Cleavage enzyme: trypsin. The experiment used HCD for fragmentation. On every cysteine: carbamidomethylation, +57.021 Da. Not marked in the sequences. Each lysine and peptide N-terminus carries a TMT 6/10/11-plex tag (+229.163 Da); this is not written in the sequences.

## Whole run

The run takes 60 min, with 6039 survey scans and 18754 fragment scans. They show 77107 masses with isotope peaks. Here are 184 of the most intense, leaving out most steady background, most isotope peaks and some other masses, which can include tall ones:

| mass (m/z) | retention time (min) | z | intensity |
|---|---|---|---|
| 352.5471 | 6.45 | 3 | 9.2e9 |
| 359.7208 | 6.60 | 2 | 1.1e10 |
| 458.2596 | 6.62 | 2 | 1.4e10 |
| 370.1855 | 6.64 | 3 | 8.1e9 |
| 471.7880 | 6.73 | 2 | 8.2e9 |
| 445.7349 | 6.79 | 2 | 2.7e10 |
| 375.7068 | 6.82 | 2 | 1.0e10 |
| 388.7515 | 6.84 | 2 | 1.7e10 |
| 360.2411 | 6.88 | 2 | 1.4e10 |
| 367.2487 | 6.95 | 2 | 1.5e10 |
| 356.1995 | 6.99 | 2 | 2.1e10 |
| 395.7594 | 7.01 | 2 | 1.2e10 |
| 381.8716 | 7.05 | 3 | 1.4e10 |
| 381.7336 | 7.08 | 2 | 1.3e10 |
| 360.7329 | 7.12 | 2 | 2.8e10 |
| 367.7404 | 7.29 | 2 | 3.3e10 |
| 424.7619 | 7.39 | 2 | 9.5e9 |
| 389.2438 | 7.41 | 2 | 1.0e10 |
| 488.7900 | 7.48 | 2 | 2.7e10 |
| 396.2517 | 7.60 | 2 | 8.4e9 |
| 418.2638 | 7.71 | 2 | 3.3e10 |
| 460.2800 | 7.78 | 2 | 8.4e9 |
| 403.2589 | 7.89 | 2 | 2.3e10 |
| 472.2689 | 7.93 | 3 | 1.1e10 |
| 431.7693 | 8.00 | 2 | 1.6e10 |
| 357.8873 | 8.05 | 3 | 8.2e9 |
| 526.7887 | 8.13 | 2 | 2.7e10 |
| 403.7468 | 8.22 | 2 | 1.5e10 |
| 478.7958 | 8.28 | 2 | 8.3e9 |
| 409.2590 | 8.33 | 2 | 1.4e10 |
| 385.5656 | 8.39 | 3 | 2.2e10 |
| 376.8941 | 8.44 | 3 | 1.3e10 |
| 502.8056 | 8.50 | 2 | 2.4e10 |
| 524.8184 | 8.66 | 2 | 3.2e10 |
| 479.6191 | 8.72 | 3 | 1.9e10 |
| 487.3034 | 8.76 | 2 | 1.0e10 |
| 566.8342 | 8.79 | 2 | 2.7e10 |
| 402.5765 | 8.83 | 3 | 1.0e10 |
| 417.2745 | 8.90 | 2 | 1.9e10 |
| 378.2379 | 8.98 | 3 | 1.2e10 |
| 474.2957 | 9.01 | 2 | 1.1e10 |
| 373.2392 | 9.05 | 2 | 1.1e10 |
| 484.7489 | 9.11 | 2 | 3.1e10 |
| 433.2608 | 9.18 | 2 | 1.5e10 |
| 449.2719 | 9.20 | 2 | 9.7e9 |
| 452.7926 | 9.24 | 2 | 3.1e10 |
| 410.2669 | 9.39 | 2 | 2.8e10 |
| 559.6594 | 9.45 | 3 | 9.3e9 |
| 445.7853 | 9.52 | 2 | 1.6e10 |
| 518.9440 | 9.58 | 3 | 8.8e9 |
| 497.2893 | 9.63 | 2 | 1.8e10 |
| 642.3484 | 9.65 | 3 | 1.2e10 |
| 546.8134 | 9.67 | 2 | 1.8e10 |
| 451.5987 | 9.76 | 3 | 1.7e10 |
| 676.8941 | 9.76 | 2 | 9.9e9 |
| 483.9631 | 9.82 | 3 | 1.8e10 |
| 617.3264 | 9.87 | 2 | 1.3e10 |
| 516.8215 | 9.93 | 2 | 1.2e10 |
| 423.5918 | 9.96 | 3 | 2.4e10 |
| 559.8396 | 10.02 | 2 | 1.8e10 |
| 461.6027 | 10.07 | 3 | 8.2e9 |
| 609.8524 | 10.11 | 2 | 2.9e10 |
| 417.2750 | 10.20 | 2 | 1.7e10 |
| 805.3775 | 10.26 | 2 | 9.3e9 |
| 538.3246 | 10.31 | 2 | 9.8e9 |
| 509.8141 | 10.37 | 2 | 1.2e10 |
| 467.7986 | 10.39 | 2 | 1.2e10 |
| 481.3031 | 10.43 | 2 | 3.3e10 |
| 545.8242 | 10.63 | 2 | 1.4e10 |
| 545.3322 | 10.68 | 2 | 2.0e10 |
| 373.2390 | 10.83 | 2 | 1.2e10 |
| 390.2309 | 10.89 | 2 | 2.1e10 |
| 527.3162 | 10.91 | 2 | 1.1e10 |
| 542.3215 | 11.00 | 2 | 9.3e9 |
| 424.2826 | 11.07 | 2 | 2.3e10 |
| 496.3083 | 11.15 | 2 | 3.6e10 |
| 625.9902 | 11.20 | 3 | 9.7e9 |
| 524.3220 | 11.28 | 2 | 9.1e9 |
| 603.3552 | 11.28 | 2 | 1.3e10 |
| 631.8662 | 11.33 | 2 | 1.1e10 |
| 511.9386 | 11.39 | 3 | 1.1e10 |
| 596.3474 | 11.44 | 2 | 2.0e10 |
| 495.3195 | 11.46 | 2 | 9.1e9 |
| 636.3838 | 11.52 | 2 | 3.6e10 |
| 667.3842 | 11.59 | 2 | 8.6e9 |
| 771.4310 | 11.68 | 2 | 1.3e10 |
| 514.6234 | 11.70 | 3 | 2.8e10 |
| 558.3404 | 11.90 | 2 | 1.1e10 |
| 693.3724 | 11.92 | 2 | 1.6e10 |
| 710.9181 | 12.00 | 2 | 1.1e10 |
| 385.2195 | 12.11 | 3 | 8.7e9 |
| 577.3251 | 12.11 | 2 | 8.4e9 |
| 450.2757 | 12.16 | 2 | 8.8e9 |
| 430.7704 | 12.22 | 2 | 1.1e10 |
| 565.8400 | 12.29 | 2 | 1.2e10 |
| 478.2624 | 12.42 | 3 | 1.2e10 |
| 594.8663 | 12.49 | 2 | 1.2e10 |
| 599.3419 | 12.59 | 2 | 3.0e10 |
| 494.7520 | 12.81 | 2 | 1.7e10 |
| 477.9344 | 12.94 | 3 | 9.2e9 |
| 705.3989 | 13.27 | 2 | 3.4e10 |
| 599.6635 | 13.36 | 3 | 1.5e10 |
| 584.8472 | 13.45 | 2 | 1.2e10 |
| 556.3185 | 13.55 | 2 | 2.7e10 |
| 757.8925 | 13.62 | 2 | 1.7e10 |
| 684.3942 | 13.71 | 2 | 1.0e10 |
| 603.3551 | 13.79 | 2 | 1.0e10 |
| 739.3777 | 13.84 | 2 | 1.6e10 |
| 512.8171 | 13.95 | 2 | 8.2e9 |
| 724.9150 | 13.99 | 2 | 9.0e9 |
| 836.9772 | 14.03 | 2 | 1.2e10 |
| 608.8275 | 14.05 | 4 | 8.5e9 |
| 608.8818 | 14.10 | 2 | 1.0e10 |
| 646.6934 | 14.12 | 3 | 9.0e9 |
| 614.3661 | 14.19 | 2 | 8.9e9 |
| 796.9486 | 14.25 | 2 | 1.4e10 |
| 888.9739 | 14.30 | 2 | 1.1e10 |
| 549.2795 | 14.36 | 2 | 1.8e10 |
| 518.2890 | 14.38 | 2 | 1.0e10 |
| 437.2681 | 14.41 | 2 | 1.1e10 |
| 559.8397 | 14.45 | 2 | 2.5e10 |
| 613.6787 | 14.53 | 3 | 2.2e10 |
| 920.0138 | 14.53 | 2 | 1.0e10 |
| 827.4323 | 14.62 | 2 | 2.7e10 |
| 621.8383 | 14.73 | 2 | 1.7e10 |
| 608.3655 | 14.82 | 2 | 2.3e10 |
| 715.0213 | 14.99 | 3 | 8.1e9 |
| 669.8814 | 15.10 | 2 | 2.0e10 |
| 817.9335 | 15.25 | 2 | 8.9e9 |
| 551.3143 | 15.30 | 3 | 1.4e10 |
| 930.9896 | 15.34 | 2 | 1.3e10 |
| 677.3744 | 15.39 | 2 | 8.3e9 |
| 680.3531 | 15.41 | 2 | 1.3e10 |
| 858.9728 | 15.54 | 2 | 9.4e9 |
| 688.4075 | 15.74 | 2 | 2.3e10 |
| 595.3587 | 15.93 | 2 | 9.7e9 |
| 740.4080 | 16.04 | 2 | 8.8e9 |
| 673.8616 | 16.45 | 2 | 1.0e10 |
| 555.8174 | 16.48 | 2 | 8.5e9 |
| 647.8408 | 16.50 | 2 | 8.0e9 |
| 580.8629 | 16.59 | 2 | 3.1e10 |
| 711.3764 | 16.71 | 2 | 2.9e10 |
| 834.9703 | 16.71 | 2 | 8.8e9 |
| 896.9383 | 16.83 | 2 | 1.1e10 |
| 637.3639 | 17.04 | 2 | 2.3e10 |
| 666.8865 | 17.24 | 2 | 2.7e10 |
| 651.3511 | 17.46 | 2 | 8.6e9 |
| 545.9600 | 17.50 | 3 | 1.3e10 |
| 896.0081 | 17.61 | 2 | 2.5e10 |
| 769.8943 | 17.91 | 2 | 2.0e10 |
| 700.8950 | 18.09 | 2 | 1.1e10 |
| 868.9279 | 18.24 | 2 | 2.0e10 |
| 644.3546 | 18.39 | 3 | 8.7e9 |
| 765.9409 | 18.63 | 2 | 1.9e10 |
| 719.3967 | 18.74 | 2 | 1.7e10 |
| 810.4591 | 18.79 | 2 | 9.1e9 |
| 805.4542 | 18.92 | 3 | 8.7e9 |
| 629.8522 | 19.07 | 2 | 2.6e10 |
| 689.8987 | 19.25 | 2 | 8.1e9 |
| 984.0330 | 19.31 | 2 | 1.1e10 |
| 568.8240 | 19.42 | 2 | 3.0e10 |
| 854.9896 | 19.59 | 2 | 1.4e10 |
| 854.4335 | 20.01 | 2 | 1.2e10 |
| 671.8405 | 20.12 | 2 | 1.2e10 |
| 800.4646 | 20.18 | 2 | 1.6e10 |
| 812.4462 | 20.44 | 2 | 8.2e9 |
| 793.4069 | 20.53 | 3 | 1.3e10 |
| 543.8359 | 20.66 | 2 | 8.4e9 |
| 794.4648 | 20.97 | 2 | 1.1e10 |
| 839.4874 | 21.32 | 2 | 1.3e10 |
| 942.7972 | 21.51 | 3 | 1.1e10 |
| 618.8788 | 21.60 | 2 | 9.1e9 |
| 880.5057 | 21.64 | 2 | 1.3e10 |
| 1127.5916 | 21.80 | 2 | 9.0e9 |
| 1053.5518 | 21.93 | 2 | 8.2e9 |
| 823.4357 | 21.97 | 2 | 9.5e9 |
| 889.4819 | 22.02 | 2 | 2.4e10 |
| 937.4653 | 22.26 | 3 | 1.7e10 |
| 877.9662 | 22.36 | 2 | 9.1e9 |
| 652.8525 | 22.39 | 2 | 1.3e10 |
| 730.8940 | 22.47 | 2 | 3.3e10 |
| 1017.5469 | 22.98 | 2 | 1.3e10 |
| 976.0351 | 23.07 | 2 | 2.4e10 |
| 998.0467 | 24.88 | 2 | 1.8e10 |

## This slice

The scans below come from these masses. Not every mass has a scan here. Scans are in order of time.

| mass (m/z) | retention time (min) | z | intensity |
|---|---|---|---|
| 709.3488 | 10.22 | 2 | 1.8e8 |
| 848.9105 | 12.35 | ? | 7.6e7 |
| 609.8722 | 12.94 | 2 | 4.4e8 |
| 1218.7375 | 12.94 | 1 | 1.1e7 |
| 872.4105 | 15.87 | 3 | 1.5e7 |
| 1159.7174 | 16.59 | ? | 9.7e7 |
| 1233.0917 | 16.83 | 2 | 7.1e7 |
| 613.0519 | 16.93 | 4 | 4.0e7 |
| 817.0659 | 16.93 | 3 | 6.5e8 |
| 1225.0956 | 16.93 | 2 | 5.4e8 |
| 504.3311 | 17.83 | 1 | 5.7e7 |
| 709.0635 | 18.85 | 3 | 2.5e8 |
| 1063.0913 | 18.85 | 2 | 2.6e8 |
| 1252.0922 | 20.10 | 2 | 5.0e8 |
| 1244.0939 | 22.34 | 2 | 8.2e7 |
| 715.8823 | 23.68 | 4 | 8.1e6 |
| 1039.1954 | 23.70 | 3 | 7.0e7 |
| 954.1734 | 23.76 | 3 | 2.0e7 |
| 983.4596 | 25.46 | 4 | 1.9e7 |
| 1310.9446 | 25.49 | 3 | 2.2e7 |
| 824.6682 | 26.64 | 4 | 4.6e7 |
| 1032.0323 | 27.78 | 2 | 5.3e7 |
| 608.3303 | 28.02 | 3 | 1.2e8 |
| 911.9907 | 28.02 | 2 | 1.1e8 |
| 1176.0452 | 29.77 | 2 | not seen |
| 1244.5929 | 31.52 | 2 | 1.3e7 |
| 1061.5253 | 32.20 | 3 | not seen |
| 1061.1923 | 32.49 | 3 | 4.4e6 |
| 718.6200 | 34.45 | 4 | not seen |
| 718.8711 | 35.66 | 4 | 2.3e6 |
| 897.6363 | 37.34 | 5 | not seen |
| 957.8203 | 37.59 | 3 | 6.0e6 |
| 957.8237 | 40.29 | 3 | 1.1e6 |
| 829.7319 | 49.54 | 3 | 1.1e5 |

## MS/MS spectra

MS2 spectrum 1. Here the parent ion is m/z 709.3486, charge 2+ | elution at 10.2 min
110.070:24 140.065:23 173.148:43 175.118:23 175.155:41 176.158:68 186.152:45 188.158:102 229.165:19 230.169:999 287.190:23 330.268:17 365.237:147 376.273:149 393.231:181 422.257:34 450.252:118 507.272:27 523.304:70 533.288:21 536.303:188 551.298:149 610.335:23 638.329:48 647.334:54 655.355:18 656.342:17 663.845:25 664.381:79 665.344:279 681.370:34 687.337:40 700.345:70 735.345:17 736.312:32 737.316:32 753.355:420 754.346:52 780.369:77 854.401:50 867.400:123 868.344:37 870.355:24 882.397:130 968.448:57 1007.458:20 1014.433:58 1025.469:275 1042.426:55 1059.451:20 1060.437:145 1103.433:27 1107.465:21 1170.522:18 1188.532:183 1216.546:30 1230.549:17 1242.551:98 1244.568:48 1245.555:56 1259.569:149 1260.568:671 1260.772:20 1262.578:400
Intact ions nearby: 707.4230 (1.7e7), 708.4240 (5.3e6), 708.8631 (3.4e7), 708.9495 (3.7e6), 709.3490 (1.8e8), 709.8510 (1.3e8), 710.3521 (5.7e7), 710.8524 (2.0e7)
Candidates, best first:
1) YGTSDECK (confident, 99%)
Annotated peaks:
230.169: whole tag
365.237: a_1
376.273: y_1
393.231: b_1
422.257: a_2
450.252: b_2
523.304: a_3
533.288: b_3-H2O
536.303: y_2
551.298: b_3
610.335: a_4
638.329: b_4
647.334: y_3-H2O
665.344: y_3
700.345: precursor-H2O(2+)
735.345: b_5-H2O
753.355: b_5
780.369: y_4
854.401: a_6
867.400: y_5
882.397: b_6
968.448: y_6
1007.458: y_7-H2O
1014.433: a_7
1025.469: y_7
1042.426: b_7

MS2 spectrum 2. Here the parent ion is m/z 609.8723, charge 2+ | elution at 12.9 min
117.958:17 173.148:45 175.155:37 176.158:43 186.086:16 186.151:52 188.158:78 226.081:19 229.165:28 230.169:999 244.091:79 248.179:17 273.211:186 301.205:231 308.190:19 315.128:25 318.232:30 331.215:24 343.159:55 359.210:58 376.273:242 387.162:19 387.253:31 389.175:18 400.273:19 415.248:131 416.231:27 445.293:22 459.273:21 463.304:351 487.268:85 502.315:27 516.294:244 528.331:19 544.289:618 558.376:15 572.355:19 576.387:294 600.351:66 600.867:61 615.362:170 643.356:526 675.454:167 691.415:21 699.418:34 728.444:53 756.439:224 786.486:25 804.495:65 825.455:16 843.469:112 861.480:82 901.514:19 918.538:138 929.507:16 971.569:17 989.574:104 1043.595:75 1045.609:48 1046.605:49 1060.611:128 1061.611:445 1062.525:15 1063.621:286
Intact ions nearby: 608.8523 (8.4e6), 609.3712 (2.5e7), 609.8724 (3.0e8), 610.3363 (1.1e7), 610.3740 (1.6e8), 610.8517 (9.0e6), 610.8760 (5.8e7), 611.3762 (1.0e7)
Candidates, best first:
1) ANEVISK (probable, 90%)
Annotated peaks:
226.081: int(NE-H2O)
230.169: whole tag
244.091: int(NE)
273.211: a_1
301.205: b_1
343.159: int(NEV)
376.273: y_1
387.253: a_2
415.248: b_2
445.293: y_2-H2O
463.304: y_2
516.294: a_3
544.289: b_3
558.376: y_3-H2O
576.387: y_3
600.867: precursor-H2O(2+)
615.362: a_4
643.356: b_4
675.454: y_4
728.444: a_5
756.439: b_5
786.486: y_5-H2O
804.495: y_5
825.455: b_6-H2O
843.469: b_6
901.514: y_6-NH3
918.538: y_6

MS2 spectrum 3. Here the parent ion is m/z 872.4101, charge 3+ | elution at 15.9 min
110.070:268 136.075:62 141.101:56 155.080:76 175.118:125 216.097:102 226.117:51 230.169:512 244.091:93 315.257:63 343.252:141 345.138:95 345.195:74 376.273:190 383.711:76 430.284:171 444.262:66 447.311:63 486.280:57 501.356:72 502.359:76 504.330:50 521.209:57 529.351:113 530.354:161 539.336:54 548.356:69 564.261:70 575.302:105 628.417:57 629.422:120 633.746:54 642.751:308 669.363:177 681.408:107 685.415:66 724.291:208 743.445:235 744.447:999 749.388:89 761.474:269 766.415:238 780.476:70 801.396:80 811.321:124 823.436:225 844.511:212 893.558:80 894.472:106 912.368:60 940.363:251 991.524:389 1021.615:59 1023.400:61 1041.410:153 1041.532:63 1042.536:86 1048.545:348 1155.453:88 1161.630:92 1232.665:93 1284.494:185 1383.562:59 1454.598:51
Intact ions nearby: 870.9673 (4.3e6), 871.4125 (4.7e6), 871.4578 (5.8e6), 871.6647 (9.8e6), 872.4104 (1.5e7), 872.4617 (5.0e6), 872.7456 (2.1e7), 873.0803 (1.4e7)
Candidates, best first:
1) SCSCSETNEVALGPAGPPGGP(ox)GLR (unlikely, 35%)
2) SCSCSETNEVALGPAGPP(ox)GGPGLR (unlikely, 35%)
3) something unlisted (unlikely, 30%)
Positional isomers that this scan does not fully resolve.
Annotated peaks, assuming the first:
175.118: y_1
226.117: int(GPA)
230.169: whole tag
345.138: int(ETN)
383.711: y_8(2+)
564.261: b_3
669.363: y_7
724.291: b_4
749.388: y_8-NH3
766.415: y_8
811.321: b_5
823.436: y_9
894.472: y_10
912.368: a_6
940.363: b_6
991.524: y_11
1023.400: b_7-H2O
1041.410: b_7
1048.545: y_12
1155.453: b_8
1161.630: y_13
1232.665: y_14
1284.494: b_9
1383.562: b_10
1454.598: b_11

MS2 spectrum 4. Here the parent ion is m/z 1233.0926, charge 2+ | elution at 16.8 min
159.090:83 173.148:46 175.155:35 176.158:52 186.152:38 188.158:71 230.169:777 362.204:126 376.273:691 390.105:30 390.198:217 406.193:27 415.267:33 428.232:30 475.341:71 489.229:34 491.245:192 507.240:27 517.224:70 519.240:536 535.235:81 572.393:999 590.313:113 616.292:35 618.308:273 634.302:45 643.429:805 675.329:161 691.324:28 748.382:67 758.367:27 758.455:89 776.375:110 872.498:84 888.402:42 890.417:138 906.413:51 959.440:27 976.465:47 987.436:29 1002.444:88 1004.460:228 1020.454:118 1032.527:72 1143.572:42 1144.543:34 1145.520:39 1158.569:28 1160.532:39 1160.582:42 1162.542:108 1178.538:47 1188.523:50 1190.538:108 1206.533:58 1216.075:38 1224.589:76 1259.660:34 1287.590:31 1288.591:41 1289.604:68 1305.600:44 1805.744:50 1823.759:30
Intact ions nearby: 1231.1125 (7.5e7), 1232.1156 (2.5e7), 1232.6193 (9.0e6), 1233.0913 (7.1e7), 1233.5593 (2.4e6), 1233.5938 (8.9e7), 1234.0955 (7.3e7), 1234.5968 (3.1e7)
Candidates, best first:
1) CEVGTNNW(ox)VQCNDAPVK (likely, 70%)
2) something unlisted (unlikely, 30%)
Annotated peaks:
159.090: imm W
230.169: whole tag
362.204: a_1
376.273: y_1
390.105: int(CND)
390.198: b_1
475.341: y_2
491.245: a_2
519.240: b_2
572.393: y_3
590.313: a_3
618.308: b_3
643.429: y_4
675.329: b_4
748.382: a_5
758.367: b_5-H2O
758.455: y_5
776.375: b_5
872.498: y_6
890.417: b_6
976.465: a_7
987.436: b_7-NH3
1004.460: b_7
1032.527: y_7
1160.582: y_8
1178.538: a_8
1188.523: b_8-H2O
1206.533: b_8
1224.589: precursor-NH3(2+)
1259.660: y_9
1287.590: b_9-H2O
1288.591: b_9-H2O iso1
1305.600: b_9
1805.744: b_13-NH3

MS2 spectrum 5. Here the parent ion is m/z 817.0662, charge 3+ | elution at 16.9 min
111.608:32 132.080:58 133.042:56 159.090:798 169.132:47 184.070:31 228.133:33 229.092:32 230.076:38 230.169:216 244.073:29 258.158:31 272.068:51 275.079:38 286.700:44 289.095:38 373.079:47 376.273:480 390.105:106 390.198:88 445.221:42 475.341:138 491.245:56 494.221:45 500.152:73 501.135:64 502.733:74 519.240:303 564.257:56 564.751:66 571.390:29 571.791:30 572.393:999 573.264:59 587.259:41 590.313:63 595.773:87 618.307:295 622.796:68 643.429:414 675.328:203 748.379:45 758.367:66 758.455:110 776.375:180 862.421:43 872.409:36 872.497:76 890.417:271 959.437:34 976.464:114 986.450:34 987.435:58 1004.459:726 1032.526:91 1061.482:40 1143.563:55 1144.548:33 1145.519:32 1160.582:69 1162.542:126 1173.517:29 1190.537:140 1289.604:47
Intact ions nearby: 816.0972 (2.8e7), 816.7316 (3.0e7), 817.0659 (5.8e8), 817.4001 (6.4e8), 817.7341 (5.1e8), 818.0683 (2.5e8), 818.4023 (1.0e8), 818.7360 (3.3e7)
Candidates, best first:
1) CEVGTNNWVQCNDAPVK (confident, 99%)
Annotated peaks:
133.042: imm C(cam)
159.090: imm W
228.133: int(VQ)
229.092: int(NN)
230.076: int(ND)
230.169: whole tag
275.079: int(CN)
286.700: y_3(2+)
289.095: int(QC)
376.273: y_1
390.105: int(CND)
390.198: b_1
475.341: y_2
491.245: a_2
519.240: b_2
571.791: y_8-H2O(2+)
572.393: y_3
590.313: a_3
618.307: b_3
643.429: y_4
675.328: b_4
748.379: a_5
758.367: b_5-H2O
758.455: y_5
776.375: b_5
862.421: a_6
872.409: b_6-H2O
872.497: y_6
890.417: b_6
976.464: a_7
986.450: b_7-H2O
987.435: b_7-NH3
1004.459: b_7
1032.526: y_7
1143.563: y_8-NH3
1160.582: y_8
1162.542: a_8
1173.517: b_8-NH3
1190.537: b_8
1289.604: b_9

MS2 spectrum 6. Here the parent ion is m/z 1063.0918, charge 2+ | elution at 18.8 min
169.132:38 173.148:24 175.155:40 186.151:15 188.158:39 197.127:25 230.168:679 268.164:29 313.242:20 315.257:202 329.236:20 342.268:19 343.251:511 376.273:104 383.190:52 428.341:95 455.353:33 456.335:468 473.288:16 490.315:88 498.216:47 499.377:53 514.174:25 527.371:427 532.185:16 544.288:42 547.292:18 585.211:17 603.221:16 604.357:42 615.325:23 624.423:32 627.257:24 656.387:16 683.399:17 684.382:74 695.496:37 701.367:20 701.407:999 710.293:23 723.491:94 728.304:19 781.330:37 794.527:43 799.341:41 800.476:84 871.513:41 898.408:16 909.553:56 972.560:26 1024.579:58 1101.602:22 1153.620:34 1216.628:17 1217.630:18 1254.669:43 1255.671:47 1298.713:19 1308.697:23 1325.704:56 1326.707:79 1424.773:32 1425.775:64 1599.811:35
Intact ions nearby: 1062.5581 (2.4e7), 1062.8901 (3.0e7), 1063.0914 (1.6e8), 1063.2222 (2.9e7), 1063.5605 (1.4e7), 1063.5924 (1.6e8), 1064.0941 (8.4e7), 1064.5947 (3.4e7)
Candidates, best first:
1) LIAPVADDETAVPNNK (confident, 99%)
Annotated peaks:
169.132: int(PV-CO)
197.127: int(PV)
230.168: whole tag
268.164: int(APV)
315.257: a_1
343.251: b_1
376.273: y_1
383.190: int(PVAD)
428.341: a_2
456.335: b_2
473.288: y_2-NH3
490.315: y_2
498.216: int(PVADD)
499.377: a_3
527.371: b_3
604.357: y_3
624.423: b_4
627.257: int(PVADDE)
683.399: y_4-H2O
684.382: y_4-NH3
695.496: a_5
701.407: y_4
723.491: b_5
794.527: b_6
800.476: y_5
871.513: y_6
909.553: b_7
972.560: y_7
1024.579: b_8
1101.602: y_8
1153.620: b_9
1216.628: y_9
1217.630: y_9 iso1
1254.669: b_10
1255.671: b_10 iso1
1325.704: b_11
1326.707: b_11 iso1
1424.773: b_12

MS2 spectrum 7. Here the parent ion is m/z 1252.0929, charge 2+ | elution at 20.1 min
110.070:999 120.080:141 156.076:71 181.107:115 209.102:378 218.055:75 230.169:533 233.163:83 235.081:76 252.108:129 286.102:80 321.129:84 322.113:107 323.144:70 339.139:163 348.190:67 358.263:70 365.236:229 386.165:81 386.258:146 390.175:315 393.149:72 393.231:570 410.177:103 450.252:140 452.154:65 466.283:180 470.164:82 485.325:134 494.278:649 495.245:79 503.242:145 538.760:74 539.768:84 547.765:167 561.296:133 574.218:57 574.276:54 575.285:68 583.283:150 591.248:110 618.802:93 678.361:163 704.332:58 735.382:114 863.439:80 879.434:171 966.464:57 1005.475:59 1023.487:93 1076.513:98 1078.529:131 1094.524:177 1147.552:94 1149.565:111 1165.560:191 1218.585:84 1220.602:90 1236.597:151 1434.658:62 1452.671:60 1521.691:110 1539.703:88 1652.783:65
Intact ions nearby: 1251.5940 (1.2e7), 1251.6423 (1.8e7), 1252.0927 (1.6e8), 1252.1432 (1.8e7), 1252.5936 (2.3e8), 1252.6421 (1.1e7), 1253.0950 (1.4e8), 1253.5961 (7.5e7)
Candidates, best first: unknown

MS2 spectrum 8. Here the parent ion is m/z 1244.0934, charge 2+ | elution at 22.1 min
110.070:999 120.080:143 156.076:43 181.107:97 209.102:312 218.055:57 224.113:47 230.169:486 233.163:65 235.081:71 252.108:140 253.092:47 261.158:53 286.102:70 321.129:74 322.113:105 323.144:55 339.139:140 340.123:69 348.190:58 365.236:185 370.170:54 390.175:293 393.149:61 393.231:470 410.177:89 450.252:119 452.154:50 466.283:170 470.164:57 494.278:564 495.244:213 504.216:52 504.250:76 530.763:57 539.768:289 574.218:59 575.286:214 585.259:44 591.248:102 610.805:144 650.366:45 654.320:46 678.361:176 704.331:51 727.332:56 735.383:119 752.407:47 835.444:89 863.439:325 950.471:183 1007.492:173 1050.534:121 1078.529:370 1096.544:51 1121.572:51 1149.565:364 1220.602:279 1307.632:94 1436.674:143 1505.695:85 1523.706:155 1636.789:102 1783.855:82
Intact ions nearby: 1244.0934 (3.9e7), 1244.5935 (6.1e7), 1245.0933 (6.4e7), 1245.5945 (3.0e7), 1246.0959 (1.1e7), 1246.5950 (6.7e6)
Candidates, best first:
1) YTPSGQSGAAASESLFISNHAY (confident, 99%)
Annotated peaks:
110.070: imm H
120.080: imm F
181.107: int(HA-CO)
209.102: int(HA)
224.113: int(NH-CO)
230.169: whole tag
233.163: int(LF-CO)
252.108: int(NH)
261.158: int(LF)
321.129: int(SNH-H2O)
323.144: int(NHA)
339.139: int(SNH)
348.190: int(SLF)
365.236: a_1
370.170: int(PSGQ)
390.175: y_3
393.231: b_1
410.177: int(SNHA)
466.283: a_2
494.278: b_2
504.216: y_4
574.218: y_5-NH3
591.248: y_5
650.366: a_4
678.361: b_4
704.331: y_6
735.383: b_5
835.444: a_6
863.439: b_6
950.471: b_7
1007.492: b_8
1050.534: a_9
1078.529: b_9
1121.572: a_10
1149.565: b_10
1220.602: b_11
1307.632: b_12
1436.674: b_13
1505.695: b_14-H2O
1523.706: b_14
1636.789: b_15
1783.855: b_16

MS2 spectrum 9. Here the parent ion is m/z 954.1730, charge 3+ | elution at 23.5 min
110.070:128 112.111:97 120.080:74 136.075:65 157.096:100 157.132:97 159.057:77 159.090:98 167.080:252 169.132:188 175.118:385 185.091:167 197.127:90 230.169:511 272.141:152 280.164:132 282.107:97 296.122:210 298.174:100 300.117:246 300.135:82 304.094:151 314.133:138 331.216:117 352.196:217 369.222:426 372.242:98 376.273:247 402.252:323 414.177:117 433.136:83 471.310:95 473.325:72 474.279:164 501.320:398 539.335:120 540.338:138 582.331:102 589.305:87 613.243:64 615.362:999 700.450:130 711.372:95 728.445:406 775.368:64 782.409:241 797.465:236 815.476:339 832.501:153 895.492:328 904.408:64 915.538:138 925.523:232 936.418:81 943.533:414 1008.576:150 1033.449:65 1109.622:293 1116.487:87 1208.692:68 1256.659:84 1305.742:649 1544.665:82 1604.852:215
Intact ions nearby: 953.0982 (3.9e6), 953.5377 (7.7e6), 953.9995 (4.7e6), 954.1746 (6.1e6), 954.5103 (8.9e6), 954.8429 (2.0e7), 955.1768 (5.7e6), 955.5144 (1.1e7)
Candidates, best first:
1) TAVNISQPSEPSDPVTILAENVPPR (confident, 99%)
Annotated peaks:
157.096: int(PS-CO)
167.080: int(PS-H2O)
169.132: int(PV-CO)
175.118: y_1
185.091: int(PS)
197.127: int(PV)
230.169: whole tag
280.164: int(PVT-H2O)
282.107: int(PSD-H2O)
296.122: int(PSE-H2O)
298.174: int(PVT)
300.117: int(PSD)
314.133: int(PSE)
331.216: b_1
352.196: y_3-NH3
369.222: y_3
402.252: b_2
473.325: a_3
501.320: b_3
582.331: y_5
613.243: int(PSEPSD)
615.362: b_4
700.450: a_5
711.372: y_6
728.445: b_5
782.409: y_7
797.465: b_6-H2O
815.476: b_6
895.492: y_8
915.538: a_7
925.523: b_7-H2O
943.533: b_7
1008.576: y_9
1109.622: y_10
1208.692: y_11
1256.659: b_10
1305.742: y_12
1604.852: y_15

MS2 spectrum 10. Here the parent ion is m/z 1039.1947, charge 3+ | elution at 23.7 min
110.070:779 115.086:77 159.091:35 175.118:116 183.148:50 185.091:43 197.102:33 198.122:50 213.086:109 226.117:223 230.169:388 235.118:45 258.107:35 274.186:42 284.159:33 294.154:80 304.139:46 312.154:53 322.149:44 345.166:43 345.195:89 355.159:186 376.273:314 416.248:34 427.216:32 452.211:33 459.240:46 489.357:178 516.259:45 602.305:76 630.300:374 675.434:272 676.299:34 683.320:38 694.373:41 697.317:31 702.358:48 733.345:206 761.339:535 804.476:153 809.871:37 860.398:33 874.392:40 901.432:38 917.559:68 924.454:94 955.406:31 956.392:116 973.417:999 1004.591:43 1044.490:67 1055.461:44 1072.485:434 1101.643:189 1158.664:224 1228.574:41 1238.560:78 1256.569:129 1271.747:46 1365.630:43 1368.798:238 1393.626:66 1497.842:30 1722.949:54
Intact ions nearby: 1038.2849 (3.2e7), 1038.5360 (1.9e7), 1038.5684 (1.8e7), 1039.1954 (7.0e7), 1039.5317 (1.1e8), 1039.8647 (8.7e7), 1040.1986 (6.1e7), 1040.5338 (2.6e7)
Candidates, best first:
1) DNGNMPDVPSHPQEPLGPSLEWLK (possible, 50%)
2) DNGNMPDVPSHPQEPLGPSLEWIK (possible, 50%)
Leucine and isoleucine cannot be told apart here.
Annotated peaks, assuming the first:
110.070: imm H
159.091: imm W
185.091: int(PS)
198.122: int(PQ-CO)
213.086: int(PD)
226.117: int(PQ)
230.169: whole tag
235.118: int(HP)
258.107: int(QE)
284.159: int(VPS)
304.139: int(PSH-H2O)
312.154: int(PDV)
322.149: int(PSH)
345.195: b_1
355.159: int(PQE)
376.273: y_1
427.216: int(PSLE)
452.211: int(PQEP)
459.240: b_2
489.357: y_2
516.259: b_3
602.305: a_4
630.300: b_4
675.434: y_3
676.299: int(PSHPQE)
697.317: b_11(2+)
733.345: a_5
761.339: b_5
804.476: y_4
809.871: b_13(2+)
874.392: b_14(2+)
917.559: y_5
955.406: b_7-H2O
956.392: b_7-NH3
973.417: b_7
1004.591: y_6
1044.490: a_8
1055.461: b_8-NH3
1072.485: b_8
1101.643: y_7
1158.664: y_8
1228.574: a_10
1238.560: b_10-H2O
1256.569: b_10
1271.747: y_9
1365.630: a_11
1368.798: y_10
1393.626: b_11
1497.842: y_11
1722.949: y_13

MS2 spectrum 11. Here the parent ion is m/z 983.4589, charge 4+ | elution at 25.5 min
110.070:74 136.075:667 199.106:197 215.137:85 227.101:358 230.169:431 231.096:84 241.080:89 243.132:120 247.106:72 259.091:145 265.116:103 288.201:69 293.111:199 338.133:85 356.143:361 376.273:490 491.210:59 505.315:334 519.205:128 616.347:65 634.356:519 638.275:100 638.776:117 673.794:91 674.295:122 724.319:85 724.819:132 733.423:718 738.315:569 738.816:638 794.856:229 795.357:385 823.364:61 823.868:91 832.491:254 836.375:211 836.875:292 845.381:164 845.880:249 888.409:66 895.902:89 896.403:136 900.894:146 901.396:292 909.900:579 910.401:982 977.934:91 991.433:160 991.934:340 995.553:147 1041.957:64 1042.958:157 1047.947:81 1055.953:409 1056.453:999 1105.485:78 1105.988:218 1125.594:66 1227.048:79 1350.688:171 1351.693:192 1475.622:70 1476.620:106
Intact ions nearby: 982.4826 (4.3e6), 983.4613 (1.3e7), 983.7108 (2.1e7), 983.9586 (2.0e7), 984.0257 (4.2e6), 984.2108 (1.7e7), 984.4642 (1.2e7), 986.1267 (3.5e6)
Candidates, best first:
1) EEERDEEEAEITEYEVLEEPEEYVVEEK (confident, 99%)
Annotated peaks:
136.075: imm Y
199.106: int(EP-CO)
215.137: int(IT)
227.101: int(EP)
230.169: whole tag
231.096: int(TE)
241.080: int(EE-H2O)
243.132: int(EI)
259.091: int(EE)
265.116: int(EY-CO)
293.111: int(EY)
338.133: int(EEP-H2O)
356.143: int(EEP)
376.273: y_1
505.315: y_2
519.205: int(PEEY)
616.347: y_3-H2O
634.356: y_3
638.275: b_8(2+)
638.776: b_8(2+) iso1
673.794: b_9(2+)
674.295: b_9(2+) iso1
733.423: y_4
738.315: b_10(2+)
738.816: b_10(2+) iso1
794.856: b_11(2+)
795.357: b_11(2+) iso1
832.491: y_5
836.375: b_12-H2O(2+)
836.875: b_12-H2O(2+) iso1
845.381: b_12(2+)
845.880: b_12(2+) iso1
900.894: b_13-H2O(2+)
901.396: b_13-NH3(2+)
909.900: b_13(2+)
910.401: b_13(2+) iso1
991.433: b_14(2+)
991.934: b_14(2+) iso1
995.553: y_6
1055.953: b_15(2+)
1056.453: b_15(2+) iso1
1105.485: b_16(2+)
1350.688: y_9
1351.693: y_9 iso1
1475.622: b_10
1476.620: b_10 iso1

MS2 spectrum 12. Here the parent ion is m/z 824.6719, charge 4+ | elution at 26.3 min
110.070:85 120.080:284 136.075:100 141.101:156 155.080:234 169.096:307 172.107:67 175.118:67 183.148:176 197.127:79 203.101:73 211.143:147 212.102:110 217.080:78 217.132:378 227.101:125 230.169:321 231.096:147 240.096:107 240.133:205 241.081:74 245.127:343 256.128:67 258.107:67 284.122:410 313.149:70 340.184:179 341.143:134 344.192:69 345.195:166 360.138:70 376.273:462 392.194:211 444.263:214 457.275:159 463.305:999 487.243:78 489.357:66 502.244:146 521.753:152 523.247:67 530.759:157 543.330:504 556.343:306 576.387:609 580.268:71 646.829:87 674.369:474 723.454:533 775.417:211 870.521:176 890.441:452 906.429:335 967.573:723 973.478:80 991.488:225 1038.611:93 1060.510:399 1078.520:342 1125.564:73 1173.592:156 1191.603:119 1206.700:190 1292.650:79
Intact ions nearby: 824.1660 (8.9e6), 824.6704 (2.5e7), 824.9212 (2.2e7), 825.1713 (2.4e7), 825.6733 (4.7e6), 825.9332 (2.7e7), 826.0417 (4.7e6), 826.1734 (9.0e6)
Candidates, best first:
1) DVVMTDTSITEEQAGPGEPAAPFFISK (confident, 99%)
Annotated peaks:
120.080: imm F
141.101: int(PA-CO)
155.080: int(GP)
169.096: int(PA)
203.101: int(TE-CO)
212.102: int(GPG)
217.080: int(TD)
217.132: int(PF-CO)
227.101: int(EP)
230.169: whole tag
231.096: int(TE)
240.096: int(EQ-H2O)
240.133: int(PAA)
245.127: int(PF)
258.107: int(EQ)
284.122: int(PGE)
341.143: int(GPGE)
345.195: b_1
360.138: int(TEE)
376.273: y_1
392.194: int(PFF)
444.263: b_2
463.305: y_2
523.247: int(PGEPAA)
543.330: b_3
576.387: y_3
674.369: b_4
723.454: y_4
775.417: b_5
870.521: y_5
890.441: b_6
967.573: y_6
973.478: b_7-H2O
991.488: b_7
1038.611: y_7
1060.510: b_8-H2O
1078.520: b_8
1173.592: b_9-H2O
1191.603: b_9
1206.700: y_9
1292.650: b_10

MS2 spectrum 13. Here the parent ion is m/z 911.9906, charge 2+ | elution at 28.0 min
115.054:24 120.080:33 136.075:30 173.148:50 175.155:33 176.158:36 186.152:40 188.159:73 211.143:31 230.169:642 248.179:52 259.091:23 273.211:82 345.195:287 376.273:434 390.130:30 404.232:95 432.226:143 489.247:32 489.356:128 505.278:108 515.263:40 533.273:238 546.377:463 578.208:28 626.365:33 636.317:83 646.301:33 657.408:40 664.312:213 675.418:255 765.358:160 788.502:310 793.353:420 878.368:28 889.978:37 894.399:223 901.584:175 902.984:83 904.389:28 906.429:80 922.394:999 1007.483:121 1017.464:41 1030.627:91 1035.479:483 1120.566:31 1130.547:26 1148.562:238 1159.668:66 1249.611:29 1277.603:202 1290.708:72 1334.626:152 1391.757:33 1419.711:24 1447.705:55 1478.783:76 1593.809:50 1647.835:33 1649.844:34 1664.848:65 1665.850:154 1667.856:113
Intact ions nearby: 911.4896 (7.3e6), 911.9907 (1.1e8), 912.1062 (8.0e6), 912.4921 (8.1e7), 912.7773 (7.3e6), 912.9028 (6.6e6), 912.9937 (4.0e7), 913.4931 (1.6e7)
Candidates, best first:
1) DSTMEEILEGLK (confident, 99%)
Annotated peaks:
230.169: whole tag
259.091: int(EE)
345.195: b_1
376.273: y_1
390.130: int(MEE)
404.232: a_2
432.226: b_2
489.356: y_2
505.278: a_3
515.263: b_3-H2O
533.273: b_3
546.377: y_3
636.317: a_4
646.301: b_4-H2O
657.408: y_4-H2O
664.312: b_4
675.418: y_4
765.358: a_5
788.502: y_5
793.353: b_5
894.399: a_6
901.584: y_6
902.984: precursor-H2O(2+)
904.389: b_6-H2O
922.394: b_6
1007.483: a_7
1017.464: b_7-H2O
1030.627: y_7
1035.479: b_7
1120.566: a_8
1130.547: b_8-H2O
1148.562: b_8
1159.668: y_8
1249.611: a_9
1277.603: b_9
1290.708: y_9
1334.626: b_10
1391.757: y_10
1419.711: a_11
1447.705: b_11
1478.783: y_11

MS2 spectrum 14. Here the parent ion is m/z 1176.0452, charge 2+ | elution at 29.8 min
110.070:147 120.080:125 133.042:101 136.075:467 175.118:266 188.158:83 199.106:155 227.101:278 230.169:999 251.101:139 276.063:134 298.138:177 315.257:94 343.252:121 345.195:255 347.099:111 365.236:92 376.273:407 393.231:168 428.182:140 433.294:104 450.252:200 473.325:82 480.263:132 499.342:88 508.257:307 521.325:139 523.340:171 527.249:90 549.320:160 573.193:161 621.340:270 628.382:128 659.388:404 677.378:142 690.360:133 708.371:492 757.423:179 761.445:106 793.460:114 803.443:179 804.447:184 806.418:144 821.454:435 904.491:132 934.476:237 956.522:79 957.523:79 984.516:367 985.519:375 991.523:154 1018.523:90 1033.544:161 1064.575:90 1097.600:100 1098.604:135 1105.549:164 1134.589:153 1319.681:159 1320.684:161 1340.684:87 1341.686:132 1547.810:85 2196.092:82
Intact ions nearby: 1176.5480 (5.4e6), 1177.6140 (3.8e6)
Candidates, best first:
1) DYLSLYLQDSPEACDYGL (probable, 90%)
Annotated peaks:
133.042: imm C(cam)
136.075: imm Y
230.169: whole tag
298.138: int(PEA)
345.195: b_1
347.099: int(ACD)
480.263: a_2
508.257: b_2
573.193: int(PEACD)
621.340: b_3
690.360: b_4-H2O
708.371: b_4
793.460: a_5
803.443: b_5-H2O
804.447: b_5-H2O iso1
821.454: b_5
956.522: a_6
957.523: a_6 iso1
984.516: b_6
985.519: b_6 iso1
1097.600: b_7
1098.604: b_7 iso1
1340.684: b_9
1341.686: b_9 iso1

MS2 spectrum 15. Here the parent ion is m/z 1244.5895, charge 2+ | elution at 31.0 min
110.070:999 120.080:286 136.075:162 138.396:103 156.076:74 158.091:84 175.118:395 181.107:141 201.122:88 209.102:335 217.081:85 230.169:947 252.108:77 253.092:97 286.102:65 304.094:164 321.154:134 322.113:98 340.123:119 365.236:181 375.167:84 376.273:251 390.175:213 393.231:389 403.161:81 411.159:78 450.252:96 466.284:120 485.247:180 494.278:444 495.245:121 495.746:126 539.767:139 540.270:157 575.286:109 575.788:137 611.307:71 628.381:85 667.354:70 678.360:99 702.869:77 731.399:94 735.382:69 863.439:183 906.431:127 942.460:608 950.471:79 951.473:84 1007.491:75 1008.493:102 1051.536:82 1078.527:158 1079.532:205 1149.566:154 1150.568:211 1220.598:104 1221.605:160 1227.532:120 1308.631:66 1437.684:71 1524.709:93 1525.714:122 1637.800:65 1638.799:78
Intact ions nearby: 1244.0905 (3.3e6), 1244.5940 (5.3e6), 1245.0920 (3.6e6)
Against scan 8, the neutral mass is about 0.99 Da heavier. Shared peaks include scan 8's b_1, b_2, b_4, b_5 and y_3. Moved by the same mass: that scan's b_7 to 951.473, b_8 to 1008.493, b_9 to 1079.532, b_10 to 1150.568, b_11 to 1221.605.
Candidates, best first:
1) YTPSGQ(deam)SGAAASESLFISNHAY (possible, 55%)
2) something unlisted (possible, 45%)
Annotated peaks:
110.070: imm H
120.080: imm F
136.075: imm Y
365.236: a_1
390.175: y_3
393.231: b_1
466.284: a_2
494.278: b_2
678.360: b_4
735.382: b_5
951.473: b_7
1008.493: b_8
1051.536: y_9
1079.532: b_9
1150.568: b_10
1221.605: b_11
1308.631: b_12
1437.684: b_13
1524.709: b_14
1525.714: b_14 iso1
1637.800: b_15
1638.799: b_15 iso1

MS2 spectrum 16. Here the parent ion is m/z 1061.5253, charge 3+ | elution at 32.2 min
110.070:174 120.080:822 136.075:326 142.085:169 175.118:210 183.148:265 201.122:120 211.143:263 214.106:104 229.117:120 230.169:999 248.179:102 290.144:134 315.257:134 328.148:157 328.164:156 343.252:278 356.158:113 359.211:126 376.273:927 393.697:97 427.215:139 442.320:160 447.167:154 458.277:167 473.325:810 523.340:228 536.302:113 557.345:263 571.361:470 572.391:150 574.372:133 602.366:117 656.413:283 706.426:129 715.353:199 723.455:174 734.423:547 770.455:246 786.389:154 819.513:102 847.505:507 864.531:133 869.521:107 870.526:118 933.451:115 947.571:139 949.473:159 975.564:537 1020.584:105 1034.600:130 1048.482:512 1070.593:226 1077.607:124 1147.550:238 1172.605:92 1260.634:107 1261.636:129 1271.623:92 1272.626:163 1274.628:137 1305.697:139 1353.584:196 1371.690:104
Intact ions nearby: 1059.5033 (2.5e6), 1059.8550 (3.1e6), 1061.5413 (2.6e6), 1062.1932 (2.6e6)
Candidates, best first:
1) EVVVNVDDDGVISLNFECDQMTPK selected as M+1 (probable, 85%)
2) something unlisted (unlikely, 15%)
Annotated peaks:
120.080: imm F
230.169: whole tag
359.211: b_1
376.273: y_1
458.277: b_2
473.325: y_2
557.345: b_3
574.372: y_3
656.413: b_4
770.455: b_5
869.521: b_6
870.526: b_6 iso1
1271.623: b_10
1272.626: b_10 iso1

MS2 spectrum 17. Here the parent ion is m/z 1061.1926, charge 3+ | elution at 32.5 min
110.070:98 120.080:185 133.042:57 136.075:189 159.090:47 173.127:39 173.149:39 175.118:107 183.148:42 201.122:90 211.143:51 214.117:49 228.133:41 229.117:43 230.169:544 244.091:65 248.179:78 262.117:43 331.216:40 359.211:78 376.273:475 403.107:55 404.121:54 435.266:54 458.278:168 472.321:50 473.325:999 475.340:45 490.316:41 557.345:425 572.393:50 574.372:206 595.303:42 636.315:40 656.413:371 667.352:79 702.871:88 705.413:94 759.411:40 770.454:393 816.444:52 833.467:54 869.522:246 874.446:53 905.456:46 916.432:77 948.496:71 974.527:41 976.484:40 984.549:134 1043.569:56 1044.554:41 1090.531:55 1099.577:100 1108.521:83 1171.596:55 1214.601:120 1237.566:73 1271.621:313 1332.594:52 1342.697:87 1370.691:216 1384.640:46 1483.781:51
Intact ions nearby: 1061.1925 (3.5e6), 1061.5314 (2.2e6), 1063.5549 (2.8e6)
Candidates, best first:
1) EVVVNVDDDGVISLNFECDQMTPK (confident, 99%)
Annotated peaks:
120.080: imm F
133.042: imm C(cam)
173.127: int(IS-CO)
201.122: int(IS)
214.117: int(VN)
228.133: int(LN)
230.169: whole tag
244.091: int(DQ)
262.117: int(NF)
331.216: a_1
359.211: b_1
376.273: y_1
403.107: int(DDDG)
404.121: int(CDQ)
458.278: b_2
473.325: y_2
557.345: b_3
574.372: y_3
656.413: b_4
705.413: y_4
770.454: b_5
816.444: y_5-NH3
833.467: y_5
869.522: b_6
948.496: y_6
984.549: b_7
1099.577: b_8
1108.521: y_7
1214.601: b_9
1237.566: y_8
1271.621: b_10
1342.697: a_11
1370.691: b_11
1384.640: y_9
1483.781: b_12

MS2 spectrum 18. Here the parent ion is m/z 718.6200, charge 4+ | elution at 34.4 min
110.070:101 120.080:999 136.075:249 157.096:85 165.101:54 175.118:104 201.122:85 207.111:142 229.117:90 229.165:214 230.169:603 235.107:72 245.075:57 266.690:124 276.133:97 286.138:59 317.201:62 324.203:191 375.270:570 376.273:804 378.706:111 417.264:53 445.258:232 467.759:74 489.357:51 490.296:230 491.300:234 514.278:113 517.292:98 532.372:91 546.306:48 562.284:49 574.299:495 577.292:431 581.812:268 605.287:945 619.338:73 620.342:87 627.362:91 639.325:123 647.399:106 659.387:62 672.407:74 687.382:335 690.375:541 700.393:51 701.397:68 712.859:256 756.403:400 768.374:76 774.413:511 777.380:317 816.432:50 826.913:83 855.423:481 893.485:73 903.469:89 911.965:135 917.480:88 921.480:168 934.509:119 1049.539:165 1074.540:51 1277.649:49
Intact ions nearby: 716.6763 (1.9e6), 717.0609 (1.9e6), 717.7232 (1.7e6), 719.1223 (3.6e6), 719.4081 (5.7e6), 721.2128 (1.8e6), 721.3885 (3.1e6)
Candidates, best first:
1) NTEISFQLGVEFDEVTADDRK (confident, 99%)
Annotated peaks:
120.080: imm F
157.096: int(GV)
201.122: int(IS)
207.111: int(SF-CO)
229.117: int(VE)
230.169: whole tag
235.107: int(SF)
245.075: int(DE)
266.690: y_2(2+)
276.133: int(FQ)
286.138: int(GVE)
324.203: y_3(2+)
376.273: y_1
417.264: a_2
445.258: b_2
467.759: y_6(2+)
517.292: y_7(2+)
532.372: y_2
546.306: a_3
574.299: b_3
581.812: y_8(2+)
639.325: y_9(2+)
647.399: y_3
659.387: a_4
687.382: b_4
712.859: y_10(2+)
756.403: b_5-H2O
768.374: y_11-H2O(2+)
774.413: b_5
777.380: y_11(2+)
816.432: y_5-NH3
826.913: y_12(2+)
855.423: y_13(2+)
893.485: a_6
903.469: b_6-H2O
911.965: y_14(2+)
917.480: y_6-NH3
921.480: b_6
934.509: y_6
1049.539: b_7
1277.649: y_9

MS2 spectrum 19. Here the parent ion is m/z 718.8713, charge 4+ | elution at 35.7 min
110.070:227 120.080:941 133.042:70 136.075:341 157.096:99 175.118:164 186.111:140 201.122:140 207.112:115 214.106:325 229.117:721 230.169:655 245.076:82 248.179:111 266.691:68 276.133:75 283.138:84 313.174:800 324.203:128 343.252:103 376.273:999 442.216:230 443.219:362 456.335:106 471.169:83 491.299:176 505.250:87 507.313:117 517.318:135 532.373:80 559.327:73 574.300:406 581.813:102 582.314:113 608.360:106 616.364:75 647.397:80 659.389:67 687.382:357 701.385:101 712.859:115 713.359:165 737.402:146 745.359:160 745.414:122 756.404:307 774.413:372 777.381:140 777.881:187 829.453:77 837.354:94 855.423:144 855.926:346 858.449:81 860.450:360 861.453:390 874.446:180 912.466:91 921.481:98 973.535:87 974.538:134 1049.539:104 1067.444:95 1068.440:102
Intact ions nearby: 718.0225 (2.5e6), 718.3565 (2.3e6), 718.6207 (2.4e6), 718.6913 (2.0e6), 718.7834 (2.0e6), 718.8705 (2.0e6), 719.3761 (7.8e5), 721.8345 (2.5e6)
Candidates, best first:
1) NTEISFQLGVEFDEVTADDRK selected as M+1 (confident, 99%)
Annotated peaks:
120.080: imm F
230.169: whole tag
266.691: y_2(2+)
324.203: y_3(2+)
376.273: y_1
532.373: y_2
574.300: b_3
581.813: y_8(2+)
582.314: y_8(2+) iso1
647.397: y_3
659.389: a_4
687.382: b_4
712.859: y_10(2+)
713.359: y_10(2+) iso1
756.404: b_5-H2O
774.413: b_5
777.381: y_11(2+)
777.881: y_11(2+) iso1
855.423: y_13(2+)
855.926: y_13(2+) iso1
921.481: b_6
1049.539: b_7

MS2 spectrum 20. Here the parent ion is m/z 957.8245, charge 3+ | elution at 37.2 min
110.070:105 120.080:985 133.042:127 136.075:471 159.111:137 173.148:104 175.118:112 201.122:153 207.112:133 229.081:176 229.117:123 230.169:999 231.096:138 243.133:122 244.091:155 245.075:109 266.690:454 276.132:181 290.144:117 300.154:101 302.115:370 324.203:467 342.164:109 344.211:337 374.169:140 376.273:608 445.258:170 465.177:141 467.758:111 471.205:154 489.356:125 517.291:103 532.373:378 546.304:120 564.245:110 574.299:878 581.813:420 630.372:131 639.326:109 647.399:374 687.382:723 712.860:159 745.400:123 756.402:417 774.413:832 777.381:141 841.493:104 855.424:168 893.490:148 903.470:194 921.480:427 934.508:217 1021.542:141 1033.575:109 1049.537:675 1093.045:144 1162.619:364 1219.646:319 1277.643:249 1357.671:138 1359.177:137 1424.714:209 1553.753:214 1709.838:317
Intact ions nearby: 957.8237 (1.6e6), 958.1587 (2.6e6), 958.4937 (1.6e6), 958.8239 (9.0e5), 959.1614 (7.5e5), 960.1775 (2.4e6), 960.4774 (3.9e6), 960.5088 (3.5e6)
The same neutral mass as scan 18, in a different charge state, but 3 min later. The peaks in common include that scan's y_6(2+), y_7(2+), y_8(2+), y_9, y_9(2+), y_10(2+), y_11(2+) and y_13(2+).
Candidates, best first:
1) NTEISFQLGVEFDEVTADDRK (confident, 99%)
Annotated peaks:
120.080: imm F
201.122: int(IS)
229.117: int(VE)
230.169: whole tag
231.096: int(TE)
243.133: int(EI)
245.075: int(DE)
266.690: y_2(2+)
276.132: int(FQ)
324.203: y_3(2+)
344.211: b_1
376.273: y_1
445.258: b_2
467.758: y_6(2+)
517.291: y_7(2+)
532.373: y_2
546.304: a_3
574.299: b_3
581.813: y_8(2+)
630.372: y_3-NH3
639.326: y_9(2+)
647.399: y_3
687.382: b_4
712.860: y_10(2+)
745.400: y_4-NH3
756.402: b_5-H2O
774.413: b_5
777.381: y_11(2+)
855.424: y_13(2+)
893.490: a_6
903.470: b_6-H2O
921.480: b_6
934.508: y_6
1021.542: a_7
1033.575: y_7
1049.537: b_7
1093.045: y_17(2+)
1162.619: b_8
1219.646: b_9
1277.643: y_9
1424.714: y_10
1553.753: y_11
1709.838: b_13

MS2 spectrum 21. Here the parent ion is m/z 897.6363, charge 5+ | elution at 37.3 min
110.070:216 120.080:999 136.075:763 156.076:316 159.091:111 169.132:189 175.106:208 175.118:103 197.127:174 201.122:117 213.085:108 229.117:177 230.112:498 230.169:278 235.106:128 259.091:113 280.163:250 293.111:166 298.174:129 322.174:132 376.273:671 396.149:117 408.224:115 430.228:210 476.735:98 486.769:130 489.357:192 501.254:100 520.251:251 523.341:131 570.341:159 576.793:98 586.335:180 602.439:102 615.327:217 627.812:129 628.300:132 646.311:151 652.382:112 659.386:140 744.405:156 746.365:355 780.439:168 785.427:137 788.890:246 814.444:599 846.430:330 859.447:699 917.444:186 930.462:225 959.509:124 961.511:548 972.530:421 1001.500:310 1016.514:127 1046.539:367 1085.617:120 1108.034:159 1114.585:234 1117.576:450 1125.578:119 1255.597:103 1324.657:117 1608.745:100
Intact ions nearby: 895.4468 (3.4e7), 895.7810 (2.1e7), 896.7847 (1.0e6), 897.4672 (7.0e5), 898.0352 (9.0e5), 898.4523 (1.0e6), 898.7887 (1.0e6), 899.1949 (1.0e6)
Candidates, best first:
1) LNEIDFYEAFMEEPVTIPDKPNSEEEIVSFVEEH (possible, 60%)
2) something unlisted (possible, 40%)
Annotated peaks:
110.070: imm H
120.080: imm F
136.075: imm Y
156.076: y_1
230.169: whole tag
280.163: int(PVT-H2O)
298.174: int(PVT)
396.149: y_3-H2O
570.341: int(PDK)
586.335: b_3
814.444: b_5
961.511: b_6
1001.500: y_15(2+)
1324.657: b_9

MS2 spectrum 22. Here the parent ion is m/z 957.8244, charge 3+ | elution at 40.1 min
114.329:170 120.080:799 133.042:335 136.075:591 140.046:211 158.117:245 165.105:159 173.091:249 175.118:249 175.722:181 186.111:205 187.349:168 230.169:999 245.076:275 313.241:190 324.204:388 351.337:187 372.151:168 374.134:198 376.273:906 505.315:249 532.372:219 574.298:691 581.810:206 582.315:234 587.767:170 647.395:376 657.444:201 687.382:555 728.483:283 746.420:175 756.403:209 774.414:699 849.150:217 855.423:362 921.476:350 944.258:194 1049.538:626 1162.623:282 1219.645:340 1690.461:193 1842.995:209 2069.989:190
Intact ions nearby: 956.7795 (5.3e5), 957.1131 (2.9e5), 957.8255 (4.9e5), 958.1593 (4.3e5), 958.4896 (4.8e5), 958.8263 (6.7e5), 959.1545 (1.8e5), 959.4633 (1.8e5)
Same precursor as scan 20, but 3 min later. Recurring here: scan 20's b_8, b_9, y_1, y_2, y_3, y_3(2+), y_8(2+) and y_13(2+).
Candidates, best first:
1) NTEISFQLGVEFDEVTADDRK (confident, 99%)
Annotated peaks:
120.080: imm F
173.091: int(TA)
230.169: whole tag
245.076: int(DE)
324.204: y_3(2+)
376.273: y_1
532.372: y_2
574.298: b_3
581.810: y_8(2+)
582.315: y_8(2+) iso1
647.395: y_3
687.382: b_4
746.420: a_5
756.403: b_5-H2O
774.414: b_5
855.423: y_13(2+)
921.476: b_6
1049.538: b_7
1162.623: b_8
1219.645: b_9

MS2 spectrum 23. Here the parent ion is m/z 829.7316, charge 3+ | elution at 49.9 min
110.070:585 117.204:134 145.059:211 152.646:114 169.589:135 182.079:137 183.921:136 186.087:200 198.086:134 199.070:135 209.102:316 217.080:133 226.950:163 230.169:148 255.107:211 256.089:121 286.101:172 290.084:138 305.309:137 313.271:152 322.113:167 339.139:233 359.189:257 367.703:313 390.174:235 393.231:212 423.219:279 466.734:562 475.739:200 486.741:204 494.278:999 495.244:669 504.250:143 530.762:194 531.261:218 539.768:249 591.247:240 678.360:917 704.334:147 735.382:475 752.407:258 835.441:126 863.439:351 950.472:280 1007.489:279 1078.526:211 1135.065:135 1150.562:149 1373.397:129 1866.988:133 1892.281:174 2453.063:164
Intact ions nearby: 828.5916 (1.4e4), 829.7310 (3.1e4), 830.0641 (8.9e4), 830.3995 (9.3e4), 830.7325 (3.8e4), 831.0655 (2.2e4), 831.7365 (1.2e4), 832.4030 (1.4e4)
Same neutral mass as scan 8, at another charge, but 28 min later. Recurring here: scan 8's b_5, b_6, b_7, b_8, b_9, y_3, y_5 and y_6.
Candidates, best first:
1) YTPSGQSGAAASESLFISNHAY (confident, 99%)
Annotated peaks:
110.070: imm H
182.079: y_1
230.169: whole tag
339.139: int(SNH)
390.174: y_3
393.231: b_1
494.278: b_2
591.247: y_5
678.360: b_4
704.334: y_6
735.382: b_5
835.441: a_6
863.439: b_6
950.472: b_7
1007.489: b_8
1078.526: b_9

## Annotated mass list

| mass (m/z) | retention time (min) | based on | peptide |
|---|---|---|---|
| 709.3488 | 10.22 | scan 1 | YGTSDECK |
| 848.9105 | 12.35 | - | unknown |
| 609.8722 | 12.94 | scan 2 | ANEVISK |
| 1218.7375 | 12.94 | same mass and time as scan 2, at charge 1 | ANEVISK |
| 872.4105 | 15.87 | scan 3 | SCSCSETNEVALGPAGPPGGP(ox)GLR (only a guess) |
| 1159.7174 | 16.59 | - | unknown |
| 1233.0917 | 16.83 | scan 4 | CEVGTNNW(ox)VQCNDAPVK (uncertain) |
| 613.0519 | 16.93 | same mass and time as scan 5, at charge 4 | CEVGTNNWVQCNDAPVK |
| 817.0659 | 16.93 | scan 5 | CEVGTNNWVQCNDAPVK |
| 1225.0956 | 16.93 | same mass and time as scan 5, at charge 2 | CEVGTNNWVQCNDAPVK |
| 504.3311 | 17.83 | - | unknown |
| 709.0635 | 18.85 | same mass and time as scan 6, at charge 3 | LIAPVADDETAVPNNK |
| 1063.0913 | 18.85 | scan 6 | LIAPVADDETAVPNNK |
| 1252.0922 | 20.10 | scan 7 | unknown |
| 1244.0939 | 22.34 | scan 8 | YTPSGQSGAAASESLFISNHAY |
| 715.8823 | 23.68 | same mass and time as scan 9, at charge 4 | TAVNISQPSEPSDPVTILAENVPPR |
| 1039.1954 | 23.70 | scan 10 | DNGNMPDVPSHPQEPLGPSLEWLK (I or L uncertain) |
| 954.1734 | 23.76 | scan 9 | TAVNISQPSEPSDPVTILAENVPPR |
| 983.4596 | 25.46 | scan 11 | EEERDEEEAEITEYEVLEEPEEYVVEEK |
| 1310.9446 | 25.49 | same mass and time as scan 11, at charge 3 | EEERDEEEAEITEYEVLEEPEEYVVEEK |
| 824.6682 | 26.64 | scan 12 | DVVMTDTSITEEQAGPGEPAAPFFISK |
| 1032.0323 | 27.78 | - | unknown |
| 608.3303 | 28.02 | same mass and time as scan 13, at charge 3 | DSTMEEILEGLK |
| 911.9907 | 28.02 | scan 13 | DSTMEEILEGLK |
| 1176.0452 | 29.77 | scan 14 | DYLSLYLQDSPEACDYGL |
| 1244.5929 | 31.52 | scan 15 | YTPSGQ(deam)SGAAASESLFISNHAY (uncertain) |
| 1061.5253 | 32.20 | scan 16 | EVVVNVDDDGVISLNFECDQMTPK selected as M+1 |
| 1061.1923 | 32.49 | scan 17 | EVVVNVDDDGVISLNFECDQMTPK |
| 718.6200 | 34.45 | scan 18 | NTEISFQLGVEFDEVTADDRK |
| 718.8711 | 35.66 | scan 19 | NTEISFQLGVEFDEVTADDRK selected as M+1 |
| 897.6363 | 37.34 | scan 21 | LNEIDFYEAFMEEPVTIPDKPNSEEEIVSFVEEH (uncertain) |
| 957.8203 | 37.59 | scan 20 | NTEISFQLGVEFDEVTADDRK |
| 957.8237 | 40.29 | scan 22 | NTEISFQLGVEFDEVTADDRK |
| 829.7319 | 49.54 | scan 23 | YTPSGQSGAAASESLFISNHAY |